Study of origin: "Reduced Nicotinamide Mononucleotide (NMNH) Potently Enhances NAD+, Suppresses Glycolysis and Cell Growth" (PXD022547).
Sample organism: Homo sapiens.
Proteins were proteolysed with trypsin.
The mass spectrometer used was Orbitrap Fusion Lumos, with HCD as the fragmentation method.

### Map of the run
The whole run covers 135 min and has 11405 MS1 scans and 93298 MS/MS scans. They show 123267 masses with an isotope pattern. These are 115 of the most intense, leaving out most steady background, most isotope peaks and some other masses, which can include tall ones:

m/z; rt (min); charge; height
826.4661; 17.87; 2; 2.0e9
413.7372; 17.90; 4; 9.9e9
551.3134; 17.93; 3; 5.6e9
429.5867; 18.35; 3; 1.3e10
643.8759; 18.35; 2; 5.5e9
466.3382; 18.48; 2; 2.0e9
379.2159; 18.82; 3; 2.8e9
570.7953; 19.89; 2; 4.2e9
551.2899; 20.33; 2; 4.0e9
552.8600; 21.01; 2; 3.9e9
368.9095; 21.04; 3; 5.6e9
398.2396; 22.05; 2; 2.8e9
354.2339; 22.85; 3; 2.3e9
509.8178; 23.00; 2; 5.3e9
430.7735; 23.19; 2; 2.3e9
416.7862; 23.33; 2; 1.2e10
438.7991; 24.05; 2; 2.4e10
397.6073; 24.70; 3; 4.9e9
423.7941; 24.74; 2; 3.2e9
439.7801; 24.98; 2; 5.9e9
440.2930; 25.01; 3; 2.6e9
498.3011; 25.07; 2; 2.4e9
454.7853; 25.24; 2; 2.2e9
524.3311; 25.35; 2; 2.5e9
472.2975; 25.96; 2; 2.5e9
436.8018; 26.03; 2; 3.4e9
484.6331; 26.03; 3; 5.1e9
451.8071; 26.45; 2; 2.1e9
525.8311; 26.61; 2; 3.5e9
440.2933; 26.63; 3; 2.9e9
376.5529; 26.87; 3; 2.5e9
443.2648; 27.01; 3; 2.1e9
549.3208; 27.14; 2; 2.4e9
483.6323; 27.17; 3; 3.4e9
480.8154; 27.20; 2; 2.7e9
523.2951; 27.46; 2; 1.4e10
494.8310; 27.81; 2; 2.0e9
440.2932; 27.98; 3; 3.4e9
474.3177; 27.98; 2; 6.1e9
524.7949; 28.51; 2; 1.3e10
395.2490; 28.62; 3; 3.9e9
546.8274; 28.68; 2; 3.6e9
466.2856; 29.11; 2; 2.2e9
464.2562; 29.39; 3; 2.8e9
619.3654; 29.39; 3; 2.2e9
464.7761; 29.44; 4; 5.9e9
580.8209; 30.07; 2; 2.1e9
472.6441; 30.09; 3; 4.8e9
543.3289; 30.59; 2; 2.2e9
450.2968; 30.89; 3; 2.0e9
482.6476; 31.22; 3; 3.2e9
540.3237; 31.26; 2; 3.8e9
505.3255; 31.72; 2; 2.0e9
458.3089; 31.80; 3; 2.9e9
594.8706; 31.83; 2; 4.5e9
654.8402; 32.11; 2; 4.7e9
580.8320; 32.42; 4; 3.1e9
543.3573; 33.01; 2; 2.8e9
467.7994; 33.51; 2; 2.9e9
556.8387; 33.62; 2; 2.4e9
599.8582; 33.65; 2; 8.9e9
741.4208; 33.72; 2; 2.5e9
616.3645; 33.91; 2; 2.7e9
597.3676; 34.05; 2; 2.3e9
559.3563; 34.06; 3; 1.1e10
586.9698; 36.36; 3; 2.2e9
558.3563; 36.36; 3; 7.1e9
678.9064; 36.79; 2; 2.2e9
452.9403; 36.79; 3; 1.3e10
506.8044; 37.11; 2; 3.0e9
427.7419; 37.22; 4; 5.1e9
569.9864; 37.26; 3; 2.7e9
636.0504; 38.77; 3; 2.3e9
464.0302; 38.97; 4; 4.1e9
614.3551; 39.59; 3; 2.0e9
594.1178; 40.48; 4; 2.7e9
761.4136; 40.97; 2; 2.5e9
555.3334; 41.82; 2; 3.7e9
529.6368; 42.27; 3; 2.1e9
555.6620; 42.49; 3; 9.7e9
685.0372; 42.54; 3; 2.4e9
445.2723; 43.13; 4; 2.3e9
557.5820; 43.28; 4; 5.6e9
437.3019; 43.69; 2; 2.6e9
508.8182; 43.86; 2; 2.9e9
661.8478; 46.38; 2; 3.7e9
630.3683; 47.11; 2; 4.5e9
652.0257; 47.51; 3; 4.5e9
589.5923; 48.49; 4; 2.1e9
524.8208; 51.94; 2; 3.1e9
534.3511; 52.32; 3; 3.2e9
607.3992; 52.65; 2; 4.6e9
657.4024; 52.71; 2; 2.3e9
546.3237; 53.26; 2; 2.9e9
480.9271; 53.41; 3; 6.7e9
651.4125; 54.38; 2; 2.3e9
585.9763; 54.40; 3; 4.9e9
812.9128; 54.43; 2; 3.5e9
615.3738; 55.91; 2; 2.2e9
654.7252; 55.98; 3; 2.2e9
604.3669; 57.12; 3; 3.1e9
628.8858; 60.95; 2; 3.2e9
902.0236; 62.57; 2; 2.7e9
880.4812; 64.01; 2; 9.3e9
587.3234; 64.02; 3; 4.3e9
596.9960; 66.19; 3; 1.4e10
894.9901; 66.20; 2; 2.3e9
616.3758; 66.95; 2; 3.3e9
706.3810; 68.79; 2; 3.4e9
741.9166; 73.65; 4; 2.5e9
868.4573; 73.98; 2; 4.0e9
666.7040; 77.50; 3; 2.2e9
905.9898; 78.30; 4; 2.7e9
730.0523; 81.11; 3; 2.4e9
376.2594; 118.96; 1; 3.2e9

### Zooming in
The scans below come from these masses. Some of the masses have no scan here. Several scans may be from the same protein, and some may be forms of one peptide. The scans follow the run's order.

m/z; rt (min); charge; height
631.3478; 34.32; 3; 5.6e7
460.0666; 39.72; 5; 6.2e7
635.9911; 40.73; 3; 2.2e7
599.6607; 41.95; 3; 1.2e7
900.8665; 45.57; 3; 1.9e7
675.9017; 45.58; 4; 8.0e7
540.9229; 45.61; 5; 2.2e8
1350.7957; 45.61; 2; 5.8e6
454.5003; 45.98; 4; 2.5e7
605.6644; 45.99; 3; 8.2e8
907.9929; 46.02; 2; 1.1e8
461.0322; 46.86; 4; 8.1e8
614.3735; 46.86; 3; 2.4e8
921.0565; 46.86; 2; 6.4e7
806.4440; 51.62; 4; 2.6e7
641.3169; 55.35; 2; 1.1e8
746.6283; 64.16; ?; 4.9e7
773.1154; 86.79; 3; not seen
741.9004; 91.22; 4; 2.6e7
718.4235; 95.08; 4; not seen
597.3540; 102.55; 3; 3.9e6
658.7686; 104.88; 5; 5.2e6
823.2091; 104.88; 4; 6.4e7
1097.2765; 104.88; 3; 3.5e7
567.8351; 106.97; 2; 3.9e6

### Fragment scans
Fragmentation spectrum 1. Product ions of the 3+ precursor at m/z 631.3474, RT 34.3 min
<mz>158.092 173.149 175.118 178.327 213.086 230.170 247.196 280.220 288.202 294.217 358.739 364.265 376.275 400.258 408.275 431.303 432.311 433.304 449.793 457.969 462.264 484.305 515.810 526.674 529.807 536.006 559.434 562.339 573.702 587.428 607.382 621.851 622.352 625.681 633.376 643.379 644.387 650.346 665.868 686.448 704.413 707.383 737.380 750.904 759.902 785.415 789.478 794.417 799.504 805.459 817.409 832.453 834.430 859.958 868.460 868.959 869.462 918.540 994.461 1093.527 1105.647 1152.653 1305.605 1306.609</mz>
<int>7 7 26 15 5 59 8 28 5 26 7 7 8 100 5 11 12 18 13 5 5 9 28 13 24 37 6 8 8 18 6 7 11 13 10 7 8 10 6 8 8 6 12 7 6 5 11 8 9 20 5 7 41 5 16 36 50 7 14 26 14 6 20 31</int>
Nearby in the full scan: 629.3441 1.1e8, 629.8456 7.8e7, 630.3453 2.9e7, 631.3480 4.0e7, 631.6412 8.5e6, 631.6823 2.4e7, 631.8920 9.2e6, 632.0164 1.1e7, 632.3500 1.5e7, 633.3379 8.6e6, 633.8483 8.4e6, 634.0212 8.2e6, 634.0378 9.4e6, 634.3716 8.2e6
Labelled peaks:
mz,ion
175.118,y1
288.202,y2
462.264,y4
650.346,y6
737.380,y7
834.430,y8
994.461,y9
1093.527,y10
1305.605,y12
587.428,b1
294.217,b1 2+
799.504,b3
400.258,b3 2+
449.793,b4 2+
529.807,b5 2+
621.851,b7 2+
158.092,y1-NH3
817.409,y8-NH3
707.383,b9-NH3 2+
794.417,b11-NH3 2+
559.434,a1
213.086,int PD
230.170,intact tag
1306.609,y12 iso1
Sequence: (tmt)-K(tmt)PDVC(cam)PSSTSSLR
Match probability: 0.99
Protein: Gamma-interferon-inducible lysosomal thiol reductase (IFI30, P13284)

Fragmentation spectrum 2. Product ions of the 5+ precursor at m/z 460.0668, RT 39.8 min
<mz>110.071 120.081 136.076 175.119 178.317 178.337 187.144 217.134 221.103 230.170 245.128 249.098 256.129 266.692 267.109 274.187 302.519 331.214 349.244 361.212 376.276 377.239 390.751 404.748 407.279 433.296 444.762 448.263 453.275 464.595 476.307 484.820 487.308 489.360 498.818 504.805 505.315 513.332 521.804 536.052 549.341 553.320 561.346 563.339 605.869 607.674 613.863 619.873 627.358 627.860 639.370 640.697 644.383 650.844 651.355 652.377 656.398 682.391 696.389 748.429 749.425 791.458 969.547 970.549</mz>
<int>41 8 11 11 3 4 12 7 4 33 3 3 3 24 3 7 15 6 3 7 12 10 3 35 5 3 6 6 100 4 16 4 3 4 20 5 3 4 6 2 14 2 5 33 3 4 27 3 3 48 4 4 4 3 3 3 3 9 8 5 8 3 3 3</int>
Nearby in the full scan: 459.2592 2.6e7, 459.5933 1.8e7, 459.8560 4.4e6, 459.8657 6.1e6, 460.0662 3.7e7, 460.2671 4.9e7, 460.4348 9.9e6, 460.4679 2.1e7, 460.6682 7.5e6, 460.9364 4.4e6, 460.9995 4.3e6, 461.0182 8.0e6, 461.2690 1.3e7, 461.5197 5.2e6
Labelled peaks:
mz,ion
175.119,y1
266.692,y2 2+
331.214,y3 2+
404.748,y4 2+
453.275,y5 2+
302.519,y5 3+
521.804,y6 2+
650.844,y8 2+
553.320,y9 3+
607.674,y10 3+
640.697,y11 3+
377.239,b1
476.307,b2
639.370,b3
498.818,b4 2+
563.339,b5 2+
627.860,b6 2+
696.389,b7 2+
464.595,b7 3+
791.458,y4-NH3
444.762,y5-NH3 2+
349.244,a1
217.134,int PF-CO
245.128,int PF
249.098,int EH-H2O
267.109,int EH
487.308,int K(tmt)E
110.071,imm. H
120.081,imm. F
136.076,imm. Y
230.170,intact tag
Sequence: (tmt)-FVYK(tmt)EEHPFEK(tmt)R
Match probability: 0.99
Protein: Gamma-aminobutyric acid receptor-associated protein (GABARAP, O95166)

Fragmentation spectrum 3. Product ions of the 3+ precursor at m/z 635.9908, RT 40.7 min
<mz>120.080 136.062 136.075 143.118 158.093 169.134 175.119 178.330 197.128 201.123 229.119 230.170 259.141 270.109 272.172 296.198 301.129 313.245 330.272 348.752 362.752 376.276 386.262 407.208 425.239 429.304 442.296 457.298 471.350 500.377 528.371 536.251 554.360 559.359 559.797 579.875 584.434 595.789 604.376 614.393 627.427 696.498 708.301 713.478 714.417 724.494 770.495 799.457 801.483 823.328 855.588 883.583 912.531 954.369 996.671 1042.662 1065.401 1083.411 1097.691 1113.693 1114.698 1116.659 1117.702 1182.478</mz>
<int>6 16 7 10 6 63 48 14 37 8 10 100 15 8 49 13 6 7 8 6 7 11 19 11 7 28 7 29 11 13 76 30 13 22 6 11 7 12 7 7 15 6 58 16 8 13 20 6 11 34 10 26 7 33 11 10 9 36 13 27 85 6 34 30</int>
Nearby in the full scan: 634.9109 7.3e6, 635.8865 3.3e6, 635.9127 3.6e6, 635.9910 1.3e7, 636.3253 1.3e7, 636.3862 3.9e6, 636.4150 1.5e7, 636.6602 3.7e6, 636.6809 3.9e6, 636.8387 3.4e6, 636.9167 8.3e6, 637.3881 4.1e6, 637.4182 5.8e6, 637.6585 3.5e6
Labelled peaks:
mz,ion
175.119,y1
407.208,y3
536.251,y4
708.301,y6
823.328,y7
954.369,y8
1083.411,y9
1182.478,y10
528.371,b3
724.494,b5
362.752,b5 2+
158.093,y1-NH3
259.141,y2-NH3
1065.401,y9-H2O
143.118,a2
500.377,a3
696.498,a5
296.198,int PVV
425.239,int PVVE
230.170,intact tag
Sequence: VAK(tmt)PVVEMDGDEMTR
Match probability: 0.99
Protein: Isocitrate dehydrogenase [NADP], mitochondrial (IDH2, P48735)

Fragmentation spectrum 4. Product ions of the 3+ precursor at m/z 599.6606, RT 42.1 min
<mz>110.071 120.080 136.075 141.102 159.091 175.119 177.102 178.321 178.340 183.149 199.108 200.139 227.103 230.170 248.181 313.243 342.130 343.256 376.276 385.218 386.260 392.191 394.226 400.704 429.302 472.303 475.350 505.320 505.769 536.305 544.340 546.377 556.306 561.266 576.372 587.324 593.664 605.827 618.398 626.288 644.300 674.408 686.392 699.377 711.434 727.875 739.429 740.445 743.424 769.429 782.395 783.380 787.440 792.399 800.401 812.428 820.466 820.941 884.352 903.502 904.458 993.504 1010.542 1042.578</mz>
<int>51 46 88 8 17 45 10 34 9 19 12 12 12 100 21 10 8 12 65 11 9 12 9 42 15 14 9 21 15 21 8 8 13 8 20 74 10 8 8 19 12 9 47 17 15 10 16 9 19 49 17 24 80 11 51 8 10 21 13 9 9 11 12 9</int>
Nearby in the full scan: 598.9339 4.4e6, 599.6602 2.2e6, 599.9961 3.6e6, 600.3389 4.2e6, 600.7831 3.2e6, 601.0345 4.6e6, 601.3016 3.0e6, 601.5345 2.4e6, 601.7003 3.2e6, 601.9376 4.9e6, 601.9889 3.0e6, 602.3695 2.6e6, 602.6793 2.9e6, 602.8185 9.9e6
Labelled peaks:
mz,ion
175.119,y1
800.401,y7
400.704,y7 2+
1010.542,y9
505.769,y9 2+
556.306,y10 2+
605.827,y11 2+
727.875,y13 2+
343.256,b1
472.303,b2
587.324,b3
686.392,b4
787.440,b5
782.395,y7-H2O
783.380,y7-NH3
392.191,y7-NH3 2+
993.504,y9-NH3
769.429,b5-H2O
593.664,precursor-H2O 3+
626.288,int PSD(-h2o)STR
230.170,intact tag
Sequence: (tmt)-IEDVTPIPSD(-h2o)STRR
Match probability: 0.40
Also possible: (tmt)-IEDVTPIPSDST(-h2o)RR (0.15); (tmt)-IEDVTPIPSDS(-h2o)TRR (0.15); (tmt)-IEDVTPIPS(-h2o)DSTRR (0.15)
Same sequence; the site is what is uncertain.
Protein: Small ribosomal subunit protein uS11 (RPS14, P62263)

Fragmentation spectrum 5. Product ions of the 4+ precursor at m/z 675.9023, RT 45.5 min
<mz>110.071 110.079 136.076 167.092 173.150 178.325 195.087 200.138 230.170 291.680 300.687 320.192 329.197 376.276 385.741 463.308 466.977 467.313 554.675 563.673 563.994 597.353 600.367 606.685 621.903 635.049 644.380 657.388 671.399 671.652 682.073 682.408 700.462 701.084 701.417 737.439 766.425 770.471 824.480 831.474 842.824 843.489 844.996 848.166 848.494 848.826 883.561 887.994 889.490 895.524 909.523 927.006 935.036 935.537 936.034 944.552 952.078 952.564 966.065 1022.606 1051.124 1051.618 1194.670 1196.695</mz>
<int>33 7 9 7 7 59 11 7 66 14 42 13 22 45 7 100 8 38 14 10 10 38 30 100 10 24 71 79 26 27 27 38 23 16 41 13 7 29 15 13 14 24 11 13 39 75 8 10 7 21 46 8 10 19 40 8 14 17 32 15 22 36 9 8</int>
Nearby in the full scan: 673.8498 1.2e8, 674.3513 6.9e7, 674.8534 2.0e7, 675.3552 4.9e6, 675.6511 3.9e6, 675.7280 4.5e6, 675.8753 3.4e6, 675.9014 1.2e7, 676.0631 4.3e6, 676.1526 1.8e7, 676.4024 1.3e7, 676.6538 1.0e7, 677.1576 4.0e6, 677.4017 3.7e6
Labelled peaks:
mz,ion
376.276,y1
463.308,y2
600.367,y3
300.687,y3 2+
657.388,y4
329.197,y4 2+
770.471,y5
385.741,y5 2+
883.561,y6
700.462,b7 2+
467.313,b7 3+
844.996,b9 2+
563.673,b9 3+
909.523,b10 2+
606.685,b10 3+
966.065,b11 2+
644.380,b11 3+
1022.606,b12 2+
682.073,b12 3+
1051.124,b13 2+
701.084,b13 3+
291.680,y3-H2O 2+
320.192,y4-H2O 2+
671.399,precursor-H2O 4+
671.652,precursor-NH3 4+
167.092,int GH-CO
195.087,int GH
110.071,imm. H
230.170,intact tag
682.408,b12 3+ iso1
1051.618,b13 2+ iso1
Sequence: (tmt)-GILK(tmt)K(tmt)GDEC(cam)ELLGHSK(tmt)
Match probability: 0.99
Protein: Elongation factor Tu, mitochondrial (TUFM, P49411)

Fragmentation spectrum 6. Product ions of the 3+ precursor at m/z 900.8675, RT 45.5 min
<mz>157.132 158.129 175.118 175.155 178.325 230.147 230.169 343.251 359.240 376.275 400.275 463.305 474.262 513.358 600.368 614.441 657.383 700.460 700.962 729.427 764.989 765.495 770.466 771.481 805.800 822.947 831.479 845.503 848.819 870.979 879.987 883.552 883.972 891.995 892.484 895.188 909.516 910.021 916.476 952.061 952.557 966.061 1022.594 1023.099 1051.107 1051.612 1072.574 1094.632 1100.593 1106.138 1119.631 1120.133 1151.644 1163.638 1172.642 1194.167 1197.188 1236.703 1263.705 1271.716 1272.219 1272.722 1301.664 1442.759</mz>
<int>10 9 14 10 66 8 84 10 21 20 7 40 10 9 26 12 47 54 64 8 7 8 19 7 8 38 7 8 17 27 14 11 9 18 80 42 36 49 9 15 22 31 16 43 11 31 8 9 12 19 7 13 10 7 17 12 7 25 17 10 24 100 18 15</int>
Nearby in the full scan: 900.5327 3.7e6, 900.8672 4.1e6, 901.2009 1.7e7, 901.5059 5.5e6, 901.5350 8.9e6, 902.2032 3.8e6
The same neutral mass as scan 5, at another charge and at about the same time. The peaks in common include scan 5's b12 2+, b13 2+, y1, y2, y3, y4, y5 and y6.
Labelled peaks:
mz,ion
376.275,y1
463.305,y2
600.368,y3
657.383,y4
770.466,y5
883.552,y6
1172.642,y8
1301.664,y9
1094.632,y13 2+
400.275,b2
513.358,b3
614.441,b5 2+
700.460,b7 2+
764.989,b8 2+
909.516,b10 2+
966.061,b11 2+
1022.594,b12 2+
1051.107,b13 2+
1119.631,b14 2+
895.188,precursor-NH3 3+
230.169,intact tag
700.962,b7 2+ iso1
765.495,b8 2+ iso1
910.021,b10 2+ iso1
1120.133,b14 2+ iso1
Sequence: (tmt)-GILK(tmt)K(tmt)GDEC(cam)ELLGHSK(tmt)
Match probability: 0.99
Protein: Elongation factor Tu, mitochondrial (TUFM, P49411)

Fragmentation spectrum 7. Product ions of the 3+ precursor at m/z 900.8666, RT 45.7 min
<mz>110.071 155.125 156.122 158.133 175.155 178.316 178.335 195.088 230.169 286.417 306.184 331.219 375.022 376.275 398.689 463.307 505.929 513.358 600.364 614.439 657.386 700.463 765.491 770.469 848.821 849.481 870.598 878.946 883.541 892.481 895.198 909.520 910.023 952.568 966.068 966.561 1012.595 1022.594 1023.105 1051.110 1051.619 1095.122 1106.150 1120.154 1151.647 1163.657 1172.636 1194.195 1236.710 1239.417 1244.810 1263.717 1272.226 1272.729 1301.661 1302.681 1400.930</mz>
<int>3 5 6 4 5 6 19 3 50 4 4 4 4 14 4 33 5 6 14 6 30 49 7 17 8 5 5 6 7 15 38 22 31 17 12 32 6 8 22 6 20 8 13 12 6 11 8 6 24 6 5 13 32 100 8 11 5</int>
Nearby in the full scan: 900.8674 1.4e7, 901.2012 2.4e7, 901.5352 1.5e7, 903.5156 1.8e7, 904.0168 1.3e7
Same neutral mass as scan 5, at another charge and at about the same time. Shared peaks include that scan's b11 2+, b12 2+, b13 2+, y1, y2, y3, y4 and y5.
Labelled peaks:
mz,ion
376.275,y1
463.307,y2
600.364,y3
657.386,y4
770.469,y5
1012.595,y7
1172.636,y8
1301.661,y9
513.358,b3
614.439,b5 2+
700.463,b7 2+
909.520,b10 2+
966.068,b11 2+
1022.594,b12 2+
1051.110,b13 2+
110.071,imm. H
230.169,intact tag
910.023,b10 2+ iso1
Sequence: (tmt)-GILK(tmt)K(tmt)GDEC(cam)ELLGHSK(tmt)
Match probability: 0.99
Protein: Elongation factor Tu, mitochondrial (TUFM, P49411)

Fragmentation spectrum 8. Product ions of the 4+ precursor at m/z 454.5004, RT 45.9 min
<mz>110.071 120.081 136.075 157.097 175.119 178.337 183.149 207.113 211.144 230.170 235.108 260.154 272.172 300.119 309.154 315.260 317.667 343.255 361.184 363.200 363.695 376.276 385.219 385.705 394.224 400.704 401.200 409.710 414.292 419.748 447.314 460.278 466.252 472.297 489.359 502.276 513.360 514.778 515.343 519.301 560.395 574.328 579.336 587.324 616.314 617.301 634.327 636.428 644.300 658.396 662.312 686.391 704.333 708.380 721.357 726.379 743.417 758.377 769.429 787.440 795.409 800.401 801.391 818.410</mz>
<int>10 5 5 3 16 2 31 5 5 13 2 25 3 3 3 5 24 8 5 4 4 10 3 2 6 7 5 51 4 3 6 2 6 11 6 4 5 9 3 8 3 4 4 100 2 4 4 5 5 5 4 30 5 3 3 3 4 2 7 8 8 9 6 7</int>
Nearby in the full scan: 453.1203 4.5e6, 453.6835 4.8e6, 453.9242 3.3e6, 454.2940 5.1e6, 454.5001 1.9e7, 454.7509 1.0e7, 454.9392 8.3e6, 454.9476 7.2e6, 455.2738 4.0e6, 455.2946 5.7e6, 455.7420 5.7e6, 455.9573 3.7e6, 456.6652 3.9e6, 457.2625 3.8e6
Labelled peaks:
mz,ion
175.119,y1
519.301,y4
260.154,y4 2+
634.327,y5
317.667,y5 2+
721.357,y6
361.184,y6 2+
818.410,y7
409.710,y7 2+
466.252,y8 2+
514.778,y9 2+
343.255,b1
472.297,b2
587.324,b3
686.391,b4
787.440,b5
502.276,y4-NH3
616.314,y5-H2O
617.301,y5-NH3
309.154,y5-NH3 2+
704.333,y6-NH3
800.401,y7-H2O
801.391,y7-NH3
400.704,y7-H2O 2+
401.200,y7-NH3 2+
769.429,b5-H2O
315.260,a1
658.396,a4
183.149,int PI-CO
211.144,int PI
300.119,int PSD
644.300,int PSDSTR
230.170,intact tag
Sequence: (tmt)-IEDVTPIPSDSTRR
Match probability: 0.99
Protein: Small ribosomal subunit protein uS11 (RPS14, P62263)

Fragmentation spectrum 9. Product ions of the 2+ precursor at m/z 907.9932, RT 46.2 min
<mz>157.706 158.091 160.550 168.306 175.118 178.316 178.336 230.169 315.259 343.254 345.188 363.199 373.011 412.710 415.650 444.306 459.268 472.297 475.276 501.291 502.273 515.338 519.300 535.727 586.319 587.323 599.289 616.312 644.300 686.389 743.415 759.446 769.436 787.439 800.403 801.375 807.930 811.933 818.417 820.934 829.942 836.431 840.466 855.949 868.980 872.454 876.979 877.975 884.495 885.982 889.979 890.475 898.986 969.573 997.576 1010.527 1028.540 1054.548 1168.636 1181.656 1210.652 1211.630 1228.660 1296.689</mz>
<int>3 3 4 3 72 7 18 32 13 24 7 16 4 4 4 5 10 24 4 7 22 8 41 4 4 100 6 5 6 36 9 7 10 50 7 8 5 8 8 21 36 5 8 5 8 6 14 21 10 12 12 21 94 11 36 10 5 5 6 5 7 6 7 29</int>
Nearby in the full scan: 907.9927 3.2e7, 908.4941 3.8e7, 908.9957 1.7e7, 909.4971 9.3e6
Same neutral mass as scan 8, in a different charge state and at about the same time. Recurring here: scan 8's b1, b2, b3, b4, b5, y1, y4 and y7.
Labelled peaks:
mz,ion
175.118,y1
519.300,y4
818.417,y7
1028.540,y9
1228.660,y11
343.254,b1
472.297,b2
587.323,b3
686.389,b4
787.439,b5
884.495,b6
997.576,b7
1181.656,b9
1296.689,b10
820.934,b13 2+
158.091,y1-NH3
501.291,y4-H2O
502.273,y4-NH3
616.312,y5-H2O
800.403,y7-H2O
801.375,y7-NH3
1010.527,y9-H2O
1210.652,y11-H2O
1211.630,y11-NH3
769.436,b5-H2O
811.933,b13-H2O 2+
315.259,a1
444.306,a2
759.446,a5
898.986,precursor-H2O 2+
345.188,int STR
644.300,int PSDSTR
230.169,intact tag
Sequence: (tmt)-IEDVTPIPSDSTRR
Match probability: 0.99
Protein: Small ribosomal subunit protein uS11 (RPS14, P62263)

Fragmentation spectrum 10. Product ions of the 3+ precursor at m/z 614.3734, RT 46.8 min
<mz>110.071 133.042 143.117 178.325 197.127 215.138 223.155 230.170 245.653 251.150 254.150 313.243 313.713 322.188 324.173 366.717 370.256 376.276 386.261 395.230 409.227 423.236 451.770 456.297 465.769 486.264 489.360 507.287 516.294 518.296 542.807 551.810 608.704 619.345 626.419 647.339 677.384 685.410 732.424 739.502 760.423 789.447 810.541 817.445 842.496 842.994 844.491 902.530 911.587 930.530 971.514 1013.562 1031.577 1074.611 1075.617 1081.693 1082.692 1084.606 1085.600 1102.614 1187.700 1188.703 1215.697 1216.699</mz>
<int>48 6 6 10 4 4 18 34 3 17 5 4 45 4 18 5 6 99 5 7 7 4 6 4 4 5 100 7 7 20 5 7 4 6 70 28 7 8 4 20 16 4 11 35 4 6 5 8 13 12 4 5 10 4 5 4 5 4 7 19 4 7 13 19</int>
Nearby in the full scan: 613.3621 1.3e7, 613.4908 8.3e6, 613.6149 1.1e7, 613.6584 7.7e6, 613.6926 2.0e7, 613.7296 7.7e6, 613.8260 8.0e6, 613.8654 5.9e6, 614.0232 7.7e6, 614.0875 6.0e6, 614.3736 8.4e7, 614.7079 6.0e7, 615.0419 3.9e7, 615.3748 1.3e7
Labelled peaks:
mz,ion
376.276,y1
489.360,y2
626.419,y3
313.713,y3 2+
739.502,y4
370.256,y4 2+
810.541,y5
911.587,y6
456.297,y6 2+
1081.693,y8
518.296,b2
647.339,b3
324.173,b3 2+
760.423,b4
817.445,b5
409.227,b5 2+
930.530,b6
465.769,b6 2+
1031.577,b7
516.294,b7 2+
1102.614,b8
551.810,b8 2+
1215.697,b9
1013.562,b7-H2O
507.287,b7-H2O 2+
1084.606,b8-H2O
542.807,b8-H2O 2+
133.042,a1
619.345,a3
732.424,a4
789.447,a5
902.530,a6
1074.611,a8
1187.700,a9
608.704,precursor-NH3 3+
197.127,int IT-H2O
215.138,int IT
223.155,int LH-CO
251.150,int LH
322.188,int ALH
423.236,int TALH
110.071,imm. H
230.170,intact tag
1075.617,a8 iso1
1082.692,y8 iso1
1216.699,b9 iso1
Sequence: C(cam)K(tmt)ELGITALHIK(tmt)
Match probability: 0.99
Protein: Small ribosomal subunit protein uS11 (RPS14, P62263)

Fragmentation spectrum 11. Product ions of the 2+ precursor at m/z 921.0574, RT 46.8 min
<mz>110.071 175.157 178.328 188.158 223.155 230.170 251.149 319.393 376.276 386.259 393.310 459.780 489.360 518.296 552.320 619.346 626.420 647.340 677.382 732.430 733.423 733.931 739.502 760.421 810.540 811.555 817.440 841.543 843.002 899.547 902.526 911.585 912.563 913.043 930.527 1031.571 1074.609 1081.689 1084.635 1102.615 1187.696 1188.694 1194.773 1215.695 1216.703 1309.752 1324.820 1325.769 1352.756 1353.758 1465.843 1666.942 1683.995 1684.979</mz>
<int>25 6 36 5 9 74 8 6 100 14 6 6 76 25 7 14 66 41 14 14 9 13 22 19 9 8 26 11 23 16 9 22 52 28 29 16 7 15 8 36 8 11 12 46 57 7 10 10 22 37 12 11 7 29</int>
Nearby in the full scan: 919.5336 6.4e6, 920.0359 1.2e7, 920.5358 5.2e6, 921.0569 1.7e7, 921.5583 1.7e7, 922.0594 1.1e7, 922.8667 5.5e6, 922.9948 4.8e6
Same neutral mass as scan 10, in a different charge state and at about the same time. Shared peaks include scan 10's b9, y1, y2, y3, y4, y5, y6 and y8.
Labelled peaks:
mz,ion
376.276,y1
489.360,y2
626.420,y3
739.502,y4
810.540,y5
911.585,y6
1081.689,y8
1194.773,y9
518.296,b2
647.340,b3
760.421,b4
817.440,b5
930.527,b6
1031.571,b7
1102.615,b8
1215.695,b9
1352.756,b10
1465.843,b11
733.423,b11 2+
619.346,a3
732.430,a4
1187.696,a9
223.155,int LH-CO
251.149,int LH
110.071,imm. H
230.170,intact tag
733.931,b11 2+ iso1
1188.694,a9 iso1
1216.703,b9 iso1
Sequence: C(cam)K(tmt)ELGITALHIK(tmt)
Match probability: 0.99
Protein: Small ribosomal subunit protein uS11 (RPS14, P62263)

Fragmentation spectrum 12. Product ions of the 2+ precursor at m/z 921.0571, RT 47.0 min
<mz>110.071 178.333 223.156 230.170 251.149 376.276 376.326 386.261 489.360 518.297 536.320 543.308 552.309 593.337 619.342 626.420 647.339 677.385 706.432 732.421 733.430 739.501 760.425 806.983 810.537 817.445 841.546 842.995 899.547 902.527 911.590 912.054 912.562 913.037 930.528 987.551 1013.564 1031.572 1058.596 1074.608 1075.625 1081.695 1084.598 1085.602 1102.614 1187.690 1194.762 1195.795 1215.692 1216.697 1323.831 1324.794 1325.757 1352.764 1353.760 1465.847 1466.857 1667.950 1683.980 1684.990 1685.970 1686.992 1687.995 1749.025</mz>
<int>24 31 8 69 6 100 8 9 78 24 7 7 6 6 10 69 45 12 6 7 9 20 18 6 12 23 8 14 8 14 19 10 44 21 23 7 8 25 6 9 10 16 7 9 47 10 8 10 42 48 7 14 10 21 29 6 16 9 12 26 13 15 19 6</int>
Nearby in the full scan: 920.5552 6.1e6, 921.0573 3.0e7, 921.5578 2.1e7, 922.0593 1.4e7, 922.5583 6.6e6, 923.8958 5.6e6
Same precursor as scan 11 and at about the same time. Recurring here: that scan's b11 2+, y1, y2, y3, y4, y5, y6 and y8.
Labelled peaks:
mz,ion
376.276,y1
489.360,y2
626.420,y3
739.501,y4
810.537,y5
911.590,y6
1081.695,y8
1323.831,y10
518.297,b2
647.339,b3
760.425,b4
817.445,b5
930.528,b6
1031.572,b7
1102.614,b8
1215.692,b9
1352.764,b10
1465.847,b11
733.430,b11 2+
1013.564,b7-H2O
1084.598,b8-H2O
619.342,a3
912.054,precursor-H2O 2+
223.156,int LH-CO
251.149,int LH
110.071,imm. H
230.170,intact tag
1085.602,b8-H2O iso1
1216.697,b9 iso1
1353.760,b10 iso1
Sequence: C(cam)K(tmt)ELGITALHIK(tmt)
Match probability: 0.99
Protein: Small ribosomal subunit protein uS11 (RPS14, P62263)

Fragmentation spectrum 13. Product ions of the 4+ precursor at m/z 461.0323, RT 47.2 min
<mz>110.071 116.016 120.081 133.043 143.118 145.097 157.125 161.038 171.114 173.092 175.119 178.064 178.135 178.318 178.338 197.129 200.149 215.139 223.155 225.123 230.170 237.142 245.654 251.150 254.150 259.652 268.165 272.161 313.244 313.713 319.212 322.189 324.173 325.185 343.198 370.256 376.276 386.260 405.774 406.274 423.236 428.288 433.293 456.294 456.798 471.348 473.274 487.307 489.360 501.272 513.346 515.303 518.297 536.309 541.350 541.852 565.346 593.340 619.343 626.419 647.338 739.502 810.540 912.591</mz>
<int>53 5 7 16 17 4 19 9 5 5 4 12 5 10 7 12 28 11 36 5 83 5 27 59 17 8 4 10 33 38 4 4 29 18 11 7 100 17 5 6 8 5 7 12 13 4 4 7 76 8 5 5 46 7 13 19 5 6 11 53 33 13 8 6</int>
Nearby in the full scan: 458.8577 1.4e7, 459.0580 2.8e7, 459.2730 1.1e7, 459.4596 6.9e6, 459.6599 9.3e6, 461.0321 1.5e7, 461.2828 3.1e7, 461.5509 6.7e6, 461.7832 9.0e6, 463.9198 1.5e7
Same neutral mass as scan 11, in a different charge state and at about the same time. The peaks in common include scan 11's b2, b3, y1, y2, y3, y4 and y5.
Labelled peaks:
mz,ion
376.276,y1
489.360,y2
626.419,y3
313.713,y3 2+
739.502,y4
370.256,y4 2+
810.540,y5
405.774,y5 2+
456.294,y6 2+
541.350,y8 2+
518.297,b2
259.652,b2 2+
647.338,b3
324.173,b3 2+
471.348,y2-H2O
501.272,b2-NH3
133.043,a1
619.343,a3
143.118,int LG-CO
145.097,int TA-CO
171.114,int LG
173.092,int TA
197.129,int IT-H2O
215.139,int IT
223.155,int LH-CO
251.150,int LH
254.150,int GIT-H2O
272.161,int GIT
322.189,int ALH
343.198,int GITA
423.236,int TALH
487.307,int K(tmt)E
110.071,imm. H
230.170,intact tag
456.798,y6 2+ iso1
Sequence: C(cam)K(tmt)ELGITALHIK(tmt)
Match probability: 0.99
Protein: Small ribosomal subunit protein uS11 (RPS14, P62263)

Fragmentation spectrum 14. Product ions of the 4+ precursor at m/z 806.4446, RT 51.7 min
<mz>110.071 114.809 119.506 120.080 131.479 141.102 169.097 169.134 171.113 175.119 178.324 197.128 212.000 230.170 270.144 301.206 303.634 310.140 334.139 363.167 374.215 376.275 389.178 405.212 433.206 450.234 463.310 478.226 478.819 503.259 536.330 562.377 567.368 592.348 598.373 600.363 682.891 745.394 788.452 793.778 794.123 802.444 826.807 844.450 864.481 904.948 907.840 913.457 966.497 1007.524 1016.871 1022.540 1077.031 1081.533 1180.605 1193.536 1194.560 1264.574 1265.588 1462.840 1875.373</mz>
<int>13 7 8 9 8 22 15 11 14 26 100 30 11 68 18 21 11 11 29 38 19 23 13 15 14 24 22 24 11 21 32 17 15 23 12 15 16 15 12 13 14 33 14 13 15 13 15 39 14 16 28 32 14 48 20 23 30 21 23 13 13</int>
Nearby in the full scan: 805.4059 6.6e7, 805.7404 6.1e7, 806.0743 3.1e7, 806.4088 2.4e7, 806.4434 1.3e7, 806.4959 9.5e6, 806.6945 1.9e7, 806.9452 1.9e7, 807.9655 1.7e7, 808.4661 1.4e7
Labelled peaks:
mz,ion
175.119,y1
374.215,y3
503.259,y4
745.394,y6
844.450,y7
1007.524,y8
682.891,y9 2+
301.206,b1
478.819,b5 2+
536.330,b6 2+
600.363,b7 2+
793.778,b15 3+
826.807,b16 3+
864.481,b17 3+
1016.871,b21 3+
802.444,y11-H2O 2+
230.170,intact tag
Sequence: (tmt)-AINAK(tmt)DQTEATQEK(tmt)YVLEEAQR
Match probability: 0.99
Protein: Oxysterol-binding protein-related protein 8 (OSBPL8, Q9BZF1)

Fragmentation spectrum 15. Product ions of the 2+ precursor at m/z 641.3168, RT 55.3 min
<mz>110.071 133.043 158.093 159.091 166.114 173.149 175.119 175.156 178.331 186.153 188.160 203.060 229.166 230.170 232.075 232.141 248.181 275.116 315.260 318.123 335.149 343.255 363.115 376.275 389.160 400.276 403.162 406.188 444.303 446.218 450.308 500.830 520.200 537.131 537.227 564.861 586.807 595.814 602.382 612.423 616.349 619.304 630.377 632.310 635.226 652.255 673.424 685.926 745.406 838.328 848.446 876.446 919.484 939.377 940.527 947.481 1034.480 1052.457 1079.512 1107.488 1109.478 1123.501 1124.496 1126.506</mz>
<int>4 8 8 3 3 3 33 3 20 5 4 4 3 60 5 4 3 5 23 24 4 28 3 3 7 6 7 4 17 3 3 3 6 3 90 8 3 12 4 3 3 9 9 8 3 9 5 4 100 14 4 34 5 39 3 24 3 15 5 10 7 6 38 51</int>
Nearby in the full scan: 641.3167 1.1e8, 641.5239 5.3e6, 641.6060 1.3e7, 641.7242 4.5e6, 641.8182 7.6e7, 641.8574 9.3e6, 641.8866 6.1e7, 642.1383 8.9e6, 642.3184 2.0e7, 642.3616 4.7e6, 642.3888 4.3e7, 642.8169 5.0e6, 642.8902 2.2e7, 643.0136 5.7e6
Labelled peaks:
mz,ion
175.119,y1
335.149,y2
406.188,y3
537.227,y4
652.255,y5
838.328,y6
939.377,y7
343.255,b1
444.303,b2
630.377,b3
745.406,b4
876.446,b5
947.481,b6
158.093,y1-NH3
318.123,y2-NH3
389.160,y3-NH3
520.200,y4-NH3
635.226,y5-NH3
315.260,a1
602.382,a3
848.446,a5
919.484,a6
632.310,precursor-H2O 2+
232.075,int AC(cam)
363.115,int MAC(cam)
403.162,int TWD
133.043,imm. C(cam)
159.091,imm. W
230.170,intact tag
Sequence: (tmt)-LTWDMAC(cam)R
Match probability: 0.99
Protein: Elongation factor Tu, mitochondrial (TUFM, P49411)

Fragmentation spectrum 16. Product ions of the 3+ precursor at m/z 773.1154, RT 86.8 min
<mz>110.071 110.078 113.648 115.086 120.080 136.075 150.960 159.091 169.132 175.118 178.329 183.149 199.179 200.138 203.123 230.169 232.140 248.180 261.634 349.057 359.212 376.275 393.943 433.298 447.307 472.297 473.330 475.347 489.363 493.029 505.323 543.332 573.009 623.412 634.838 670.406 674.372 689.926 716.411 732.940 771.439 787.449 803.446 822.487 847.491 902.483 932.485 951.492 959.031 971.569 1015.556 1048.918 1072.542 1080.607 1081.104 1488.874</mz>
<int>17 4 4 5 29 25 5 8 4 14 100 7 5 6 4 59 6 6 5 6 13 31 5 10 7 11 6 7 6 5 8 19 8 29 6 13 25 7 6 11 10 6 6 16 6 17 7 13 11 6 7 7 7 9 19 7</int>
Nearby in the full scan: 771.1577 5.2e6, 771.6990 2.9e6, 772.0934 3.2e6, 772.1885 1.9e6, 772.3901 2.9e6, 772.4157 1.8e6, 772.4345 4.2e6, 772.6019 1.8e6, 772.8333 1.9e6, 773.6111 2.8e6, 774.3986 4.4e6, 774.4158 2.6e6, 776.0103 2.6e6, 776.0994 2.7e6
Labelled peaks:
mz,ion
175.118,y1
623.412,y8 2+
822.487,y12 2+
359.212,b1
472.297,b2
543.332,b3
674.372,b4
902.483,b12 2+
959.031,b13 2+
1015.556,b14 2+
120.080,imm. F
230.169,intact tag
Sequence: (tmt)-ELAMPGEDLK(tmt)FNLILR
Match probability: 0.99
Protein: Elongation factor Tu, mitochondrial (TUFM, P49411)

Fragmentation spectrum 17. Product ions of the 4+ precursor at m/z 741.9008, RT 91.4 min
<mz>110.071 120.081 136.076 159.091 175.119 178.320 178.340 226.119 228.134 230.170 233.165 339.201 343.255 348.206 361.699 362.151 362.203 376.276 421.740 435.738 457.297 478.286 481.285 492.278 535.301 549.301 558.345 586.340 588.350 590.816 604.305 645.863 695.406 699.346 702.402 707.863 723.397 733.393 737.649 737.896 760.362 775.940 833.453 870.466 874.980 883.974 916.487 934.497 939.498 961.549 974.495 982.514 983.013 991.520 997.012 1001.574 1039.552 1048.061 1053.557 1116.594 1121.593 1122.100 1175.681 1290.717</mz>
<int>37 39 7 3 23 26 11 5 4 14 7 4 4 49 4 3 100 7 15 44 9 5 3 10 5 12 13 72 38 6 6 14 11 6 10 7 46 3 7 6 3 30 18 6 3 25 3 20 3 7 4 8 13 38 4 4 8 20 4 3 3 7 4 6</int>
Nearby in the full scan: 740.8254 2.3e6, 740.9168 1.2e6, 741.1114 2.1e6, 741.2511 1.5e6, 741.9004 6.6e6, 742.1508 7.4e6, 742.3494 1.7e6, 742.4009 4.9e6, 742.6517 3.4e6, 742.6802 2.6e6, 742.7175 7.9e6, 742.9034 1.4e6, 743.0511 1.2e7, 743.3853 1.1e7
Labelled peaks:
mz,ion
175.119,y1
604.305,y5
481.285,y6 2+
1175.681,y8
588.350,y8 2+
1290.717,y9
645.863,y9 2+
702.402,y10 2+
775.940,y11 2+
833.453,y12 2+
883.974,y13 2+
934.497,y14 2+
991.520,y15 2+
1048.061,y16 2+
1121.593,y17 2+
343.255,b1
457.297,b2
586.340,b3
723.397,b4
362.203,b4 2+
870.466,b5
435.738,b5 2+
492.278,b6 2+
549.301,b7 2+
707.863,b10 2+
874.980,y13-H2O 2+
982.514,y15-H2O 2+
983.013,y15-NH3 2+
1039.552,y16-NH3 2+
590.816,b8-H2O 2+
699.346,b10-NH3 2+
558.345,a3
695.406,a4
737.649,precursor-NH3 4+
228.134,int LN
110.071,imm. H
120.081,imm. F
230.170,intact tag
737.896,precursor-NH3 4+ iso1
1122.100,y17 2+ iso1
Sequence: (tmt)-LNEHFLNTTDFLDTIK(tmt)SNLDR
Match probability: 0.99
Protein: Isocitrate dehydrogenase [NADP], mitochondrial (IDH2, P48735)

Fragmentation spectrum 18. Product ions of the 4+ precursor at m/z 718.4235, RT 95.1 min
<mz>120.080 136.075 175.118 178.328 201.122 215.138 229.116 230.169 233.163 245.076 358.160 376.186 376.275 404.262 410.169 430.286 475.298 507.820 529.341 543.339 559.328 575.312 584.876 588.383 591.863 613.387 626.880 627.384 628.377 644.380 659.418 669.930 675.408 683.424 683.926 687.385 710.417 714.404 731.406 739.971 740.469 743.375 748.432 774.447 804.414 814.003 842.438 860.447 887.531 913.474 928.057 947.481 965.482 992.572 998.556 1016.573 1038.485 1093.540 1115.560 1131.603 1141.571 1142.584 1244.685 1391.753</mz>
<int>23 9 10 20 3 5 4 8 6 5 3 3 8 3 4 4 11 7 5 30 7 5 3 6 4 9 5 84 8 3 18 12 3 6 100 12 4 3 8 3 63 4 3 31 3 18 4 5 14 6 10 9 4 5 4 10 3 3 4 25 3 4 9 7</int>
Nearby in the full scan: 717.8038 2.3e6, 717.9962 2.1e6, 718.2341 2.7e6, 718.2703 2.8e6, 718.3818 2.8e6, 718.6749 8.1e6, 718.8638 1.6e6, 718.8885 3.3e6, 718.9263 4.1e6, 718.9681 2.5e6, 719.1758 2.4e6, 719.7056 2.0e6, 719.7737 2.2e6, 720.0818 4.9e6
Labelled peaks: -
Sequence: no peptide assigned

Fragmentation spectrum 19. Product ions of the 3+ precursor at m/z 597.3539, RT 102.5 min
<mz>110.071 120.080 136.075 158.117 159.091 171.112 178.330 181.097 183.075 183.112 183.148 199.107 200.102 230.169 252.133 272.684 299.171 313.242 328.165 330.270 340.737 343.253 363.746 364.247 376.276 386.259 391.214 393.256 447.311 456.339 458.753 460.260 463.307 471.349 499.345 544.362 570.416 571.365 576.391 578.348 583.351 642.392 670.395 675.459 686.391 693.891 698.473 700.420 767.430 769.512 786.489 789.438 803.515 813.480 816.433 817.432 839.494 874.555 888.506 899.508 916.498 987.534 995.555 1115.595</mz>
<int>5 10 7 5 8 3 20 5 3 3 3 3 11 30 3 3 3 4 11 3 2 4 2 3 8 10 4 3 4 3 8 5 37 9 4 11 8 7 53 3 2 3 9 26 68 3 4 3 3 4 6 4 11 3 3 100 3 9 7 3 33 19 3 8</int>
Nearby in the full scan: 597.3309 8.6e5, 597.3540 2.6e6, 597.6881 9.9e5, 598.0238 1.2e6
Labelled peaks:
mz,ion
463.307,y2
576.391,y3
675.459,y4
803.515,y5
874.555,y6
343.253,b1
456.339,b2
571.365,b3
686.391,b4
817.432,b5
916.498,b6
987.534,b7
1115.595,b8
786.489,y5-NH3
393.256,y5-H2O 2+
789.438,a5
888.506,a6
171.112,int VA
200.102,int AQ
299.171,int VAQ
471.349,int LK(tmt)
570.416,int VLK(tmt)
698.473,int QVLK(tmt)
230.169,intact tag
Sequence: (tmt)-LIDDMVAQVLK(tmt)S
Match probability: 0.99
Protein: Isocitrate dehydrogenase [NADP], mitochondrial (IDH2, P48735)

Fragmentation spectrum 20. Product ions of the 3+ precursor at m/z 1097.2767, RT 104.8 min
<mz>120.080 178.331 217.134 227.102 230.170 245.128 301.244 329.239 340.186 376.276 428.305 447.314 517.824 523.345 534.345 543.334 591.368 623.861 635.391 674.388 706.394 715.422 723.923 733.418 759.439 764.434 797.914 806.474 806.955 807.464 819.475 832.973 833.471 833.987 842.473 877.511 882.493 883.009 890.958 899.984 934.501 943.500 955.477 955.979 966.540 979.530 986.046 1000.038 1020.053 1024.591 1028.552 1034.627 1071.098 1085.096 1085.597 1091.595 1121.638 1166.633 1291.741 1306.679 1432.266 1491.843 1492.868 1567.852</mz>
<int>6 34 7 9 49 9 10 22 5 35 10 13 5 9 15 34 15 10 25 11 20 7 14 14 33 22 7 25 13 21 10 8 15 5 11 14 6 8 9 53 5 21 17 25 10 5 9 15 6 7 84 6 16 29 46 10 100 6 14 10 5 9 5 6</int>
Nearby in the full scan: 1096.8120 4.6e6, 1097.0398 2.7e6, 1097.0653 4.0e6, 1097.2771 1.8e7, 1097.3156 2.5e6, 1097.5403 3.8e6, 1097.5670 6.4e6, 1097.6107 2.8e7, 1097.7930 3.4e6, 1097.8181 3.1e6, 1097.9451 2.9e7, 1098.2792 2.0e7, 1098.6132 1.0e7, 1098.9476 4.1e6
Labelled peaks:
mz,ion
376.276,y1
447.314,y2
534.345,y3
635.391,y4
764.434,y5
877.511,y6
1024.591,y7
1121.638,y8
1291.741,y10
1491.843,y12
329.239,b1
428.305,b2
543.334,b3
706.394,b4
979.530,b7
733.418,b9 2+
806.955,b10 2+
842.473,b11 2+
899.984,b12 2+
943.500,b13 2+
1000.038,b14 2+
1028.552,b15 2+
1085.096,b16 2+
833.471,b11-H2O 2+
934.501,b13-H2O 2+
1020.053,b15-NH3 2+
301.244,a1
1091.595,precursor-NH3 3+
217.134,int PF-CO
245.128,int PF
120.080,imm. F
230.170,intact tag
807.464,b10 2+ iso1
1085.597,b16 2+ iso1
Sequence: (tmt)-VVDYTTAK(tmt)EFADSLGIPFLETSAK(tmt)
Match probability: 0.99
Protein: Ras-related protein Rab-1A (RAB1A, P62820)

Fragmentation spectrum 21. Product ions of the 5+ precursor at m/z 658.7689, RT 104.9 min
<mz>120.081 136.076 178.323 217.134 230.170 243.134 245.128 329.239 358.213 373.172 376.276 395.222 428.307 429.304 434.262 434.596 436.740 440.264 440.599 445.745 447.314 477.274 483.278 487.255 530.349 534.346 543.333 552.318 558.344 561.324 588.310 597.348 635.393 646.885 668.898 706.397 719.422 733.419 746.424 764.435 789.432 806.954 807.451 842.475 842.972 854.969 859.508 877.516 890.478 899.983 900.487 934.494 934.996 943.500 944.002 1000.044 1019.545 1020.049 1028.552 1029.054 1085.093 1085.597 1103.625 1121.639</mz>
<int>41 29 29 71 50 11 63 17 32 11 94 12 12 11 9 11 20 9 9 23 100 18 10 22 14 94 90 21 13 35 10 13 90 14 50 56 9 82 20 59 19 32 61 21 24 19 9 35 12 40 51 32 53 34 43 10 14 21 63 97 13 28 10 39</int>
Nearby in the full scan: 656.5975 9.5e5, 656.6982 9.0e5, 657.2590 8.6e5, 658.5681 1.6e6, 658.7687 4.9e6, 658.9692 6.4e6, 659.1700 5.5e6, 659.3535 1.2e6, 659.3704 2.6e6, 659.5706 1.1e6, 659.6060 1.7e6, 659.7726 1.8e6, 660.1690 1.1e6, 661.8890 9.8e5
The same neutral mass as scan 20, at another charge and at about the same time. Shared peaks include that scan's b16 2+, y1, y2, y3, y4, y5, y6 and y8.
Labelled peaks:
mz,ion
376.276,y1
447.314,y2
534.346,y3
635.393,y4
764.435,y5
877.516,y6
1121.639,y8
561.324,y8 2+
329.239,b1
428.307,b2
543.333,b3
706.397,b4
807.451,b5
668.898,b8 2+
733.419,b9 2+
806.954,b10 2+
842.475,b11 2+
899.983,b12 2+
943.500,b13 2+
1000.044,b14 2+
1028.552,b15 2+
1085.093,b16 2+
429.304,y2-H2O
859.508,y6-H2O
1103.625,y8-H2O
552.318,y8-H2O 2+
789.432,b5-H2O
890.478,b6-H2O
934.494,b13-H2O 2+
934.996,b13-NH3 2+
1019.545,b15-H2O 2+
1020.049,b15-NH3 2+
217.134,int PF-CO
243.134,int LE
245.128,int PF
358.213,int IPF
373.172,int DSLG
487.255,int PFLE
530.349,int TAK(tmt)
558.344,int AK(tmt)E
120.081,imm. F
136.076,imm. Y
230.170,intact tag
842.972,b11 2+ iso1
900.487,b12 2+ iso1
944.002,b13 2+ iso1
1029.054,b15 2+ iso1
1085.597,b16 2+ iso1
Sequence: (tmt)-VVDYTTAK(tmt)EFADSLGIPFLETSAK(tmt)
Match probability: 0.99
Protein: Ras-related protein Rab-1A (RAB1A, P62820)

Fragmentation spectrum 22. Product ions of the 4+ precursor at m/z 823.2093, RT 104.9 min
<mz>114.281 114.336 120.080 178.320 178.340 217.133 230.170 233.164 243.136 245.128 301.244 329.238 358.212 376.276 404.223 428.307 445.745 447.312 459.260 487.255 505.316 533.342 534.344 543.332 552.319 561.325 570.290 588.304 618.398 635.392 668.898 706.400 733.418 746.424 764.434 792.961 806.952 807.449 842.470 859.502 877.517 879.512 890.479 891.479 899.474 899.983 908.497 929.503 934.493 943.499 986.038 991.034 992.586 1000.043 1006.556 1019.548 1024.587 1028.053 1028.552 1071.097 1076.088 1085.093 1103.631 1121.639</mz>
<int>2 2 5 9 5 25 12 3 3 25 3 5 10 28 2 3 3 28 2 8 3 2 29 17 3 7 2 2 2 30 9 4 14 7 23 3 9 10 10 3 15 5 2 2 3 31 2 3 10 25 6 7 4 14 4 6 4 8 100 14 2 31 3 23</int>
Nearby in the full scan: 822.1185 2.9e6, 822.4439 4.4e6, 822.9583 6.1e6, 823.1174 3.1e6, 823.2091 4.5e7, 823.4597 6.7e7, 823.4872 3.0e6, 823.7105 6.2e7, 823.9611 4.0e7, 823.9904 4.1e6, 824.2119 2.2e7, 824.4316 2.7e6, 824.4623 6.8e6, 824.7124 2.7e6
The same neutral mass as scan 21, in a different charge state and at about the same time. Shared peaks include that scan's y1, y2, y3, y4, y5, y6, y8 and y8 2+.
Labelled peaks:
mz,ion
376.276,y1
447.312,y2
534.344,y3
635.392,y4
764.434,y5
877.517,y6
1024.587,y7
1121.639,y8
561.325,y8 2+
329.238,b1
428.307,b2
543.332,b3
706.400,b4
807.449,b5
908.497,b6
668.898,b8 2+
733.418,b9 2+
806.952,b10 2+
842.470,b11 2+
899.983,b12 2+
943.499,b13 2+
1000.043,b14 2+
1028.552,b15 2+
1085.093,b16 2+
859.502,y6-H2O
1103.631,y8-H2O
552.319,y8-H2O 2+
890.479,b6-H2O
891.479,b12-NH3 2+
934.493,b13-H2O 2+
991.034,b14-H2O 2+
1019.548,b15-H2O 2+
1076.088,b16-H2O 2+
301.244,a1
217.133,int PF-CO
243.136,int LE
245.128,int PF
358.212,int IPF
487.255,int PFLE
588.304,int PFLET
120.080,imm. F
230.170,intact tag
Sequence: (tmt)-VVDYTTAK(tmt)EFADSLGIPFLETSAK(tmt)
Match probability: 0.99
Protein: Ras-related protein Rab-1A (RAB1A, P62820)

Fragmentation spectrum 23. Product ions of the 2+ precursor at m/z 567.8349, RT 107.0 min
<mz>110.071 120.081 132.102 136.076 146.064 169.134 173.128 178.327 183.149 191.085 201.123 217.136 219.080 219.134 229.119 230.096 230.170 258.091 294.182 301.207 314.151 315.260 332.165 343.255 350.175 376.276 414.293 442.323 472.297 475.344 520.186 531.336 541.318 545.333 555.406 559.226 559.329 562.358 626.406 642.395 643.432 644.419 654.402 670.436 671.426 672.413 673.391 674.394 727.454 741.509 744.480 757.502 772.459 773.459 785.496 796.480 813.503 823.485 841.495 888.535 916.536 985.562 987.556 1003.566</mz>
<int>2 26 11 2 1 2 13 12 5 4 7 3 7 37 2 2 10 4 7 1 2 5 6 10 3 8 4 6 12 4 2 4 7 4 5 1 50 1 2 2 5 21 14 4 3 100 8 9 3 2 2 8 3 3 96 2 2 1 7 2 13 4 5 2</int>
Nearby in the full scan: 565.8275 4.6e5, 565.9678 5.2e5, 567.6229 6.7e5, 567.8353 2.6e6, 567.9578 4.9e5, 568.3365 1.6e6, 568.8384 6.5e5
Labelled peaks:
mz,ion
132.102,y1
219.134,y2
350.175,y3
343.255,b1
472.297,b2
559.329,b3
672.413,b4
785.496,b5
916.536,b6
1003.566,b7
201.123,y2-H2O
332.165,y3-H2O
541.318,b3-H2O
654.402,b4-H2O
985.562,b7-H2O
315.260,a1
531.336,a3
644.419,a4
757.502,a5
191.085,int MS-CO
219.080,int MS
230.170,intact tag
Sequence: (tmt)-IESILMSL
Match probability: 0.99
Protein: Oxygen-dependent coproporphyrinogen-III oxidase, mitochondrial (CPOX, P36551)

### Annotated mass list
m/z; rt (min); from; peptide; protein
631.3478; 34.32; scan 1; (tmt)-K(tmt)PDVC(cam)PSSTSSLR; IFI30
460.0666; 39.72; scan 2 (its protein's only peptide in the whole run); (tmt)-FVYK(tmt)EEHPFEK(tmt)R; GABARAP (rests on one peptide)
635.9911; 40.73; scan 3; VAK(tmt)PVVEMDGDEMTR; IDH2
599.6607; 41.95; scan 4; (tmt)-IEDVTPIPSD(-h2o)STRR (site uncertain); RPS14
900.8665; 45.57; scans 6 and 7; (tmt)-GILK(tmt)K(tmt)GDEC(cam)ELLGHSK(tmt); TUFM
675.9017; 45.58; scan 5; (tmt)-GILK(tmt)K(tmt)GDEC(cam)ELLGHSK(tmt); TUFM
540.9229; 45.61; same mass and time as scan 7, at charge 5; (tmt)-GILK(tmt)K(tmt)GDEC(cam)ELLGHSK(tmt); TUFM
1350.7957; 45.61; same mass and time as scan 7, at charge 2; (tmt)-GILK(tmt)K(tmt)GDEC(cam)ELLGHSK(tmt); TUFM
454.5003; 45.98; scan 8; (tmt)-IEDVTPIPSDSTRR; RPS14
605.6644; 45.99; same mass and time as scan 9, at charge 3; (tmt)-IEDVTPIPSDSTRR; RPS14
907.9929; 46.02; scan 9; (tmt)-IEDVTPIPSDSTRR; RPS14
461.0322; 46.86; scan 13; C(cam)K(tmt)ELGITALHIK(tmt); RPS14
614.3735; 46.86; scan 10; C(cam)K(tmt)ELGITALHIK(tmt); RPS14
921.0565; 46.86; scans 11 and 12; C(cam)K(tmt)ELGITALHIK(tmt); RPS14
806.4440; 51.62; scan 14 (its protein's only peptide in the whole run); (tmt)-AINAK(tmt)DQTEATQEK(tmt)YVLEEAQR; OSBPL8 (rests on one peptide)
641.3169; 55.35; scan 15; (tmt)-LTWDMAC(cam)R; TUFM
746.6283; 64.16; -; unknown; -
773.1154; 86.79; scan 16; (tmt)-ELAMPGEDLK(tmt)FNLILR; TUFM
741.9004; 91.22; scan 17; (tmt)-LNEHFLNTTDFLDTIK(tmt)SNLDR; IDH2
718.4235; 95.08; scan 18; unknown; -
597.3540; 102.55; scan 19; (tmt)-LIDDMVAQVLK(tmt)S; IDH2
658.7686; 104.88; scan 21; (tmt)-VVDYTTAK(tmt)EFADSLGIPFLETSAK(tmt); RAB1A
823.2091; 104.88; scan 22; (tmt)-VVDYTTAK(tmt)EFADSLGIPFLETSAK(tmt); RAB1A
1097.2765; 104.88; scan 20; (tmt)-VVDYTTAK(tmt)EFADSLGIPFLETSAK(tmt); RAB1A
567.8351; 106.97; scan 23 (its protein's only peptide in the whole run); (tmt)-IESILMSL; CPOX (rests on one peptide)

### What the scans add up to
- Scans 3, 17 and 19: 3 peptides of Isocitrate dehydrogenase [NADP], mitochondrial (IDH2, P48735). These scans cover residues 46-60, 289-300 and 427-447 of its 452 residues.
- Scans 4, 8, 9, 10, 11, 12 and 13: 2 peptides of Small ribosomal subunit protein uS11 (RPS14, P62263). These scans cover residues 85-96 and 129-142 of its 151 residues.
- Scans 5, 6, 7, 15 and 16: 3 peptides of Elongation factor Tu, mitochondrial (TUFM, P49411). These scans cover residues 285-300, 384-391 and 399-414 of its 455 residues.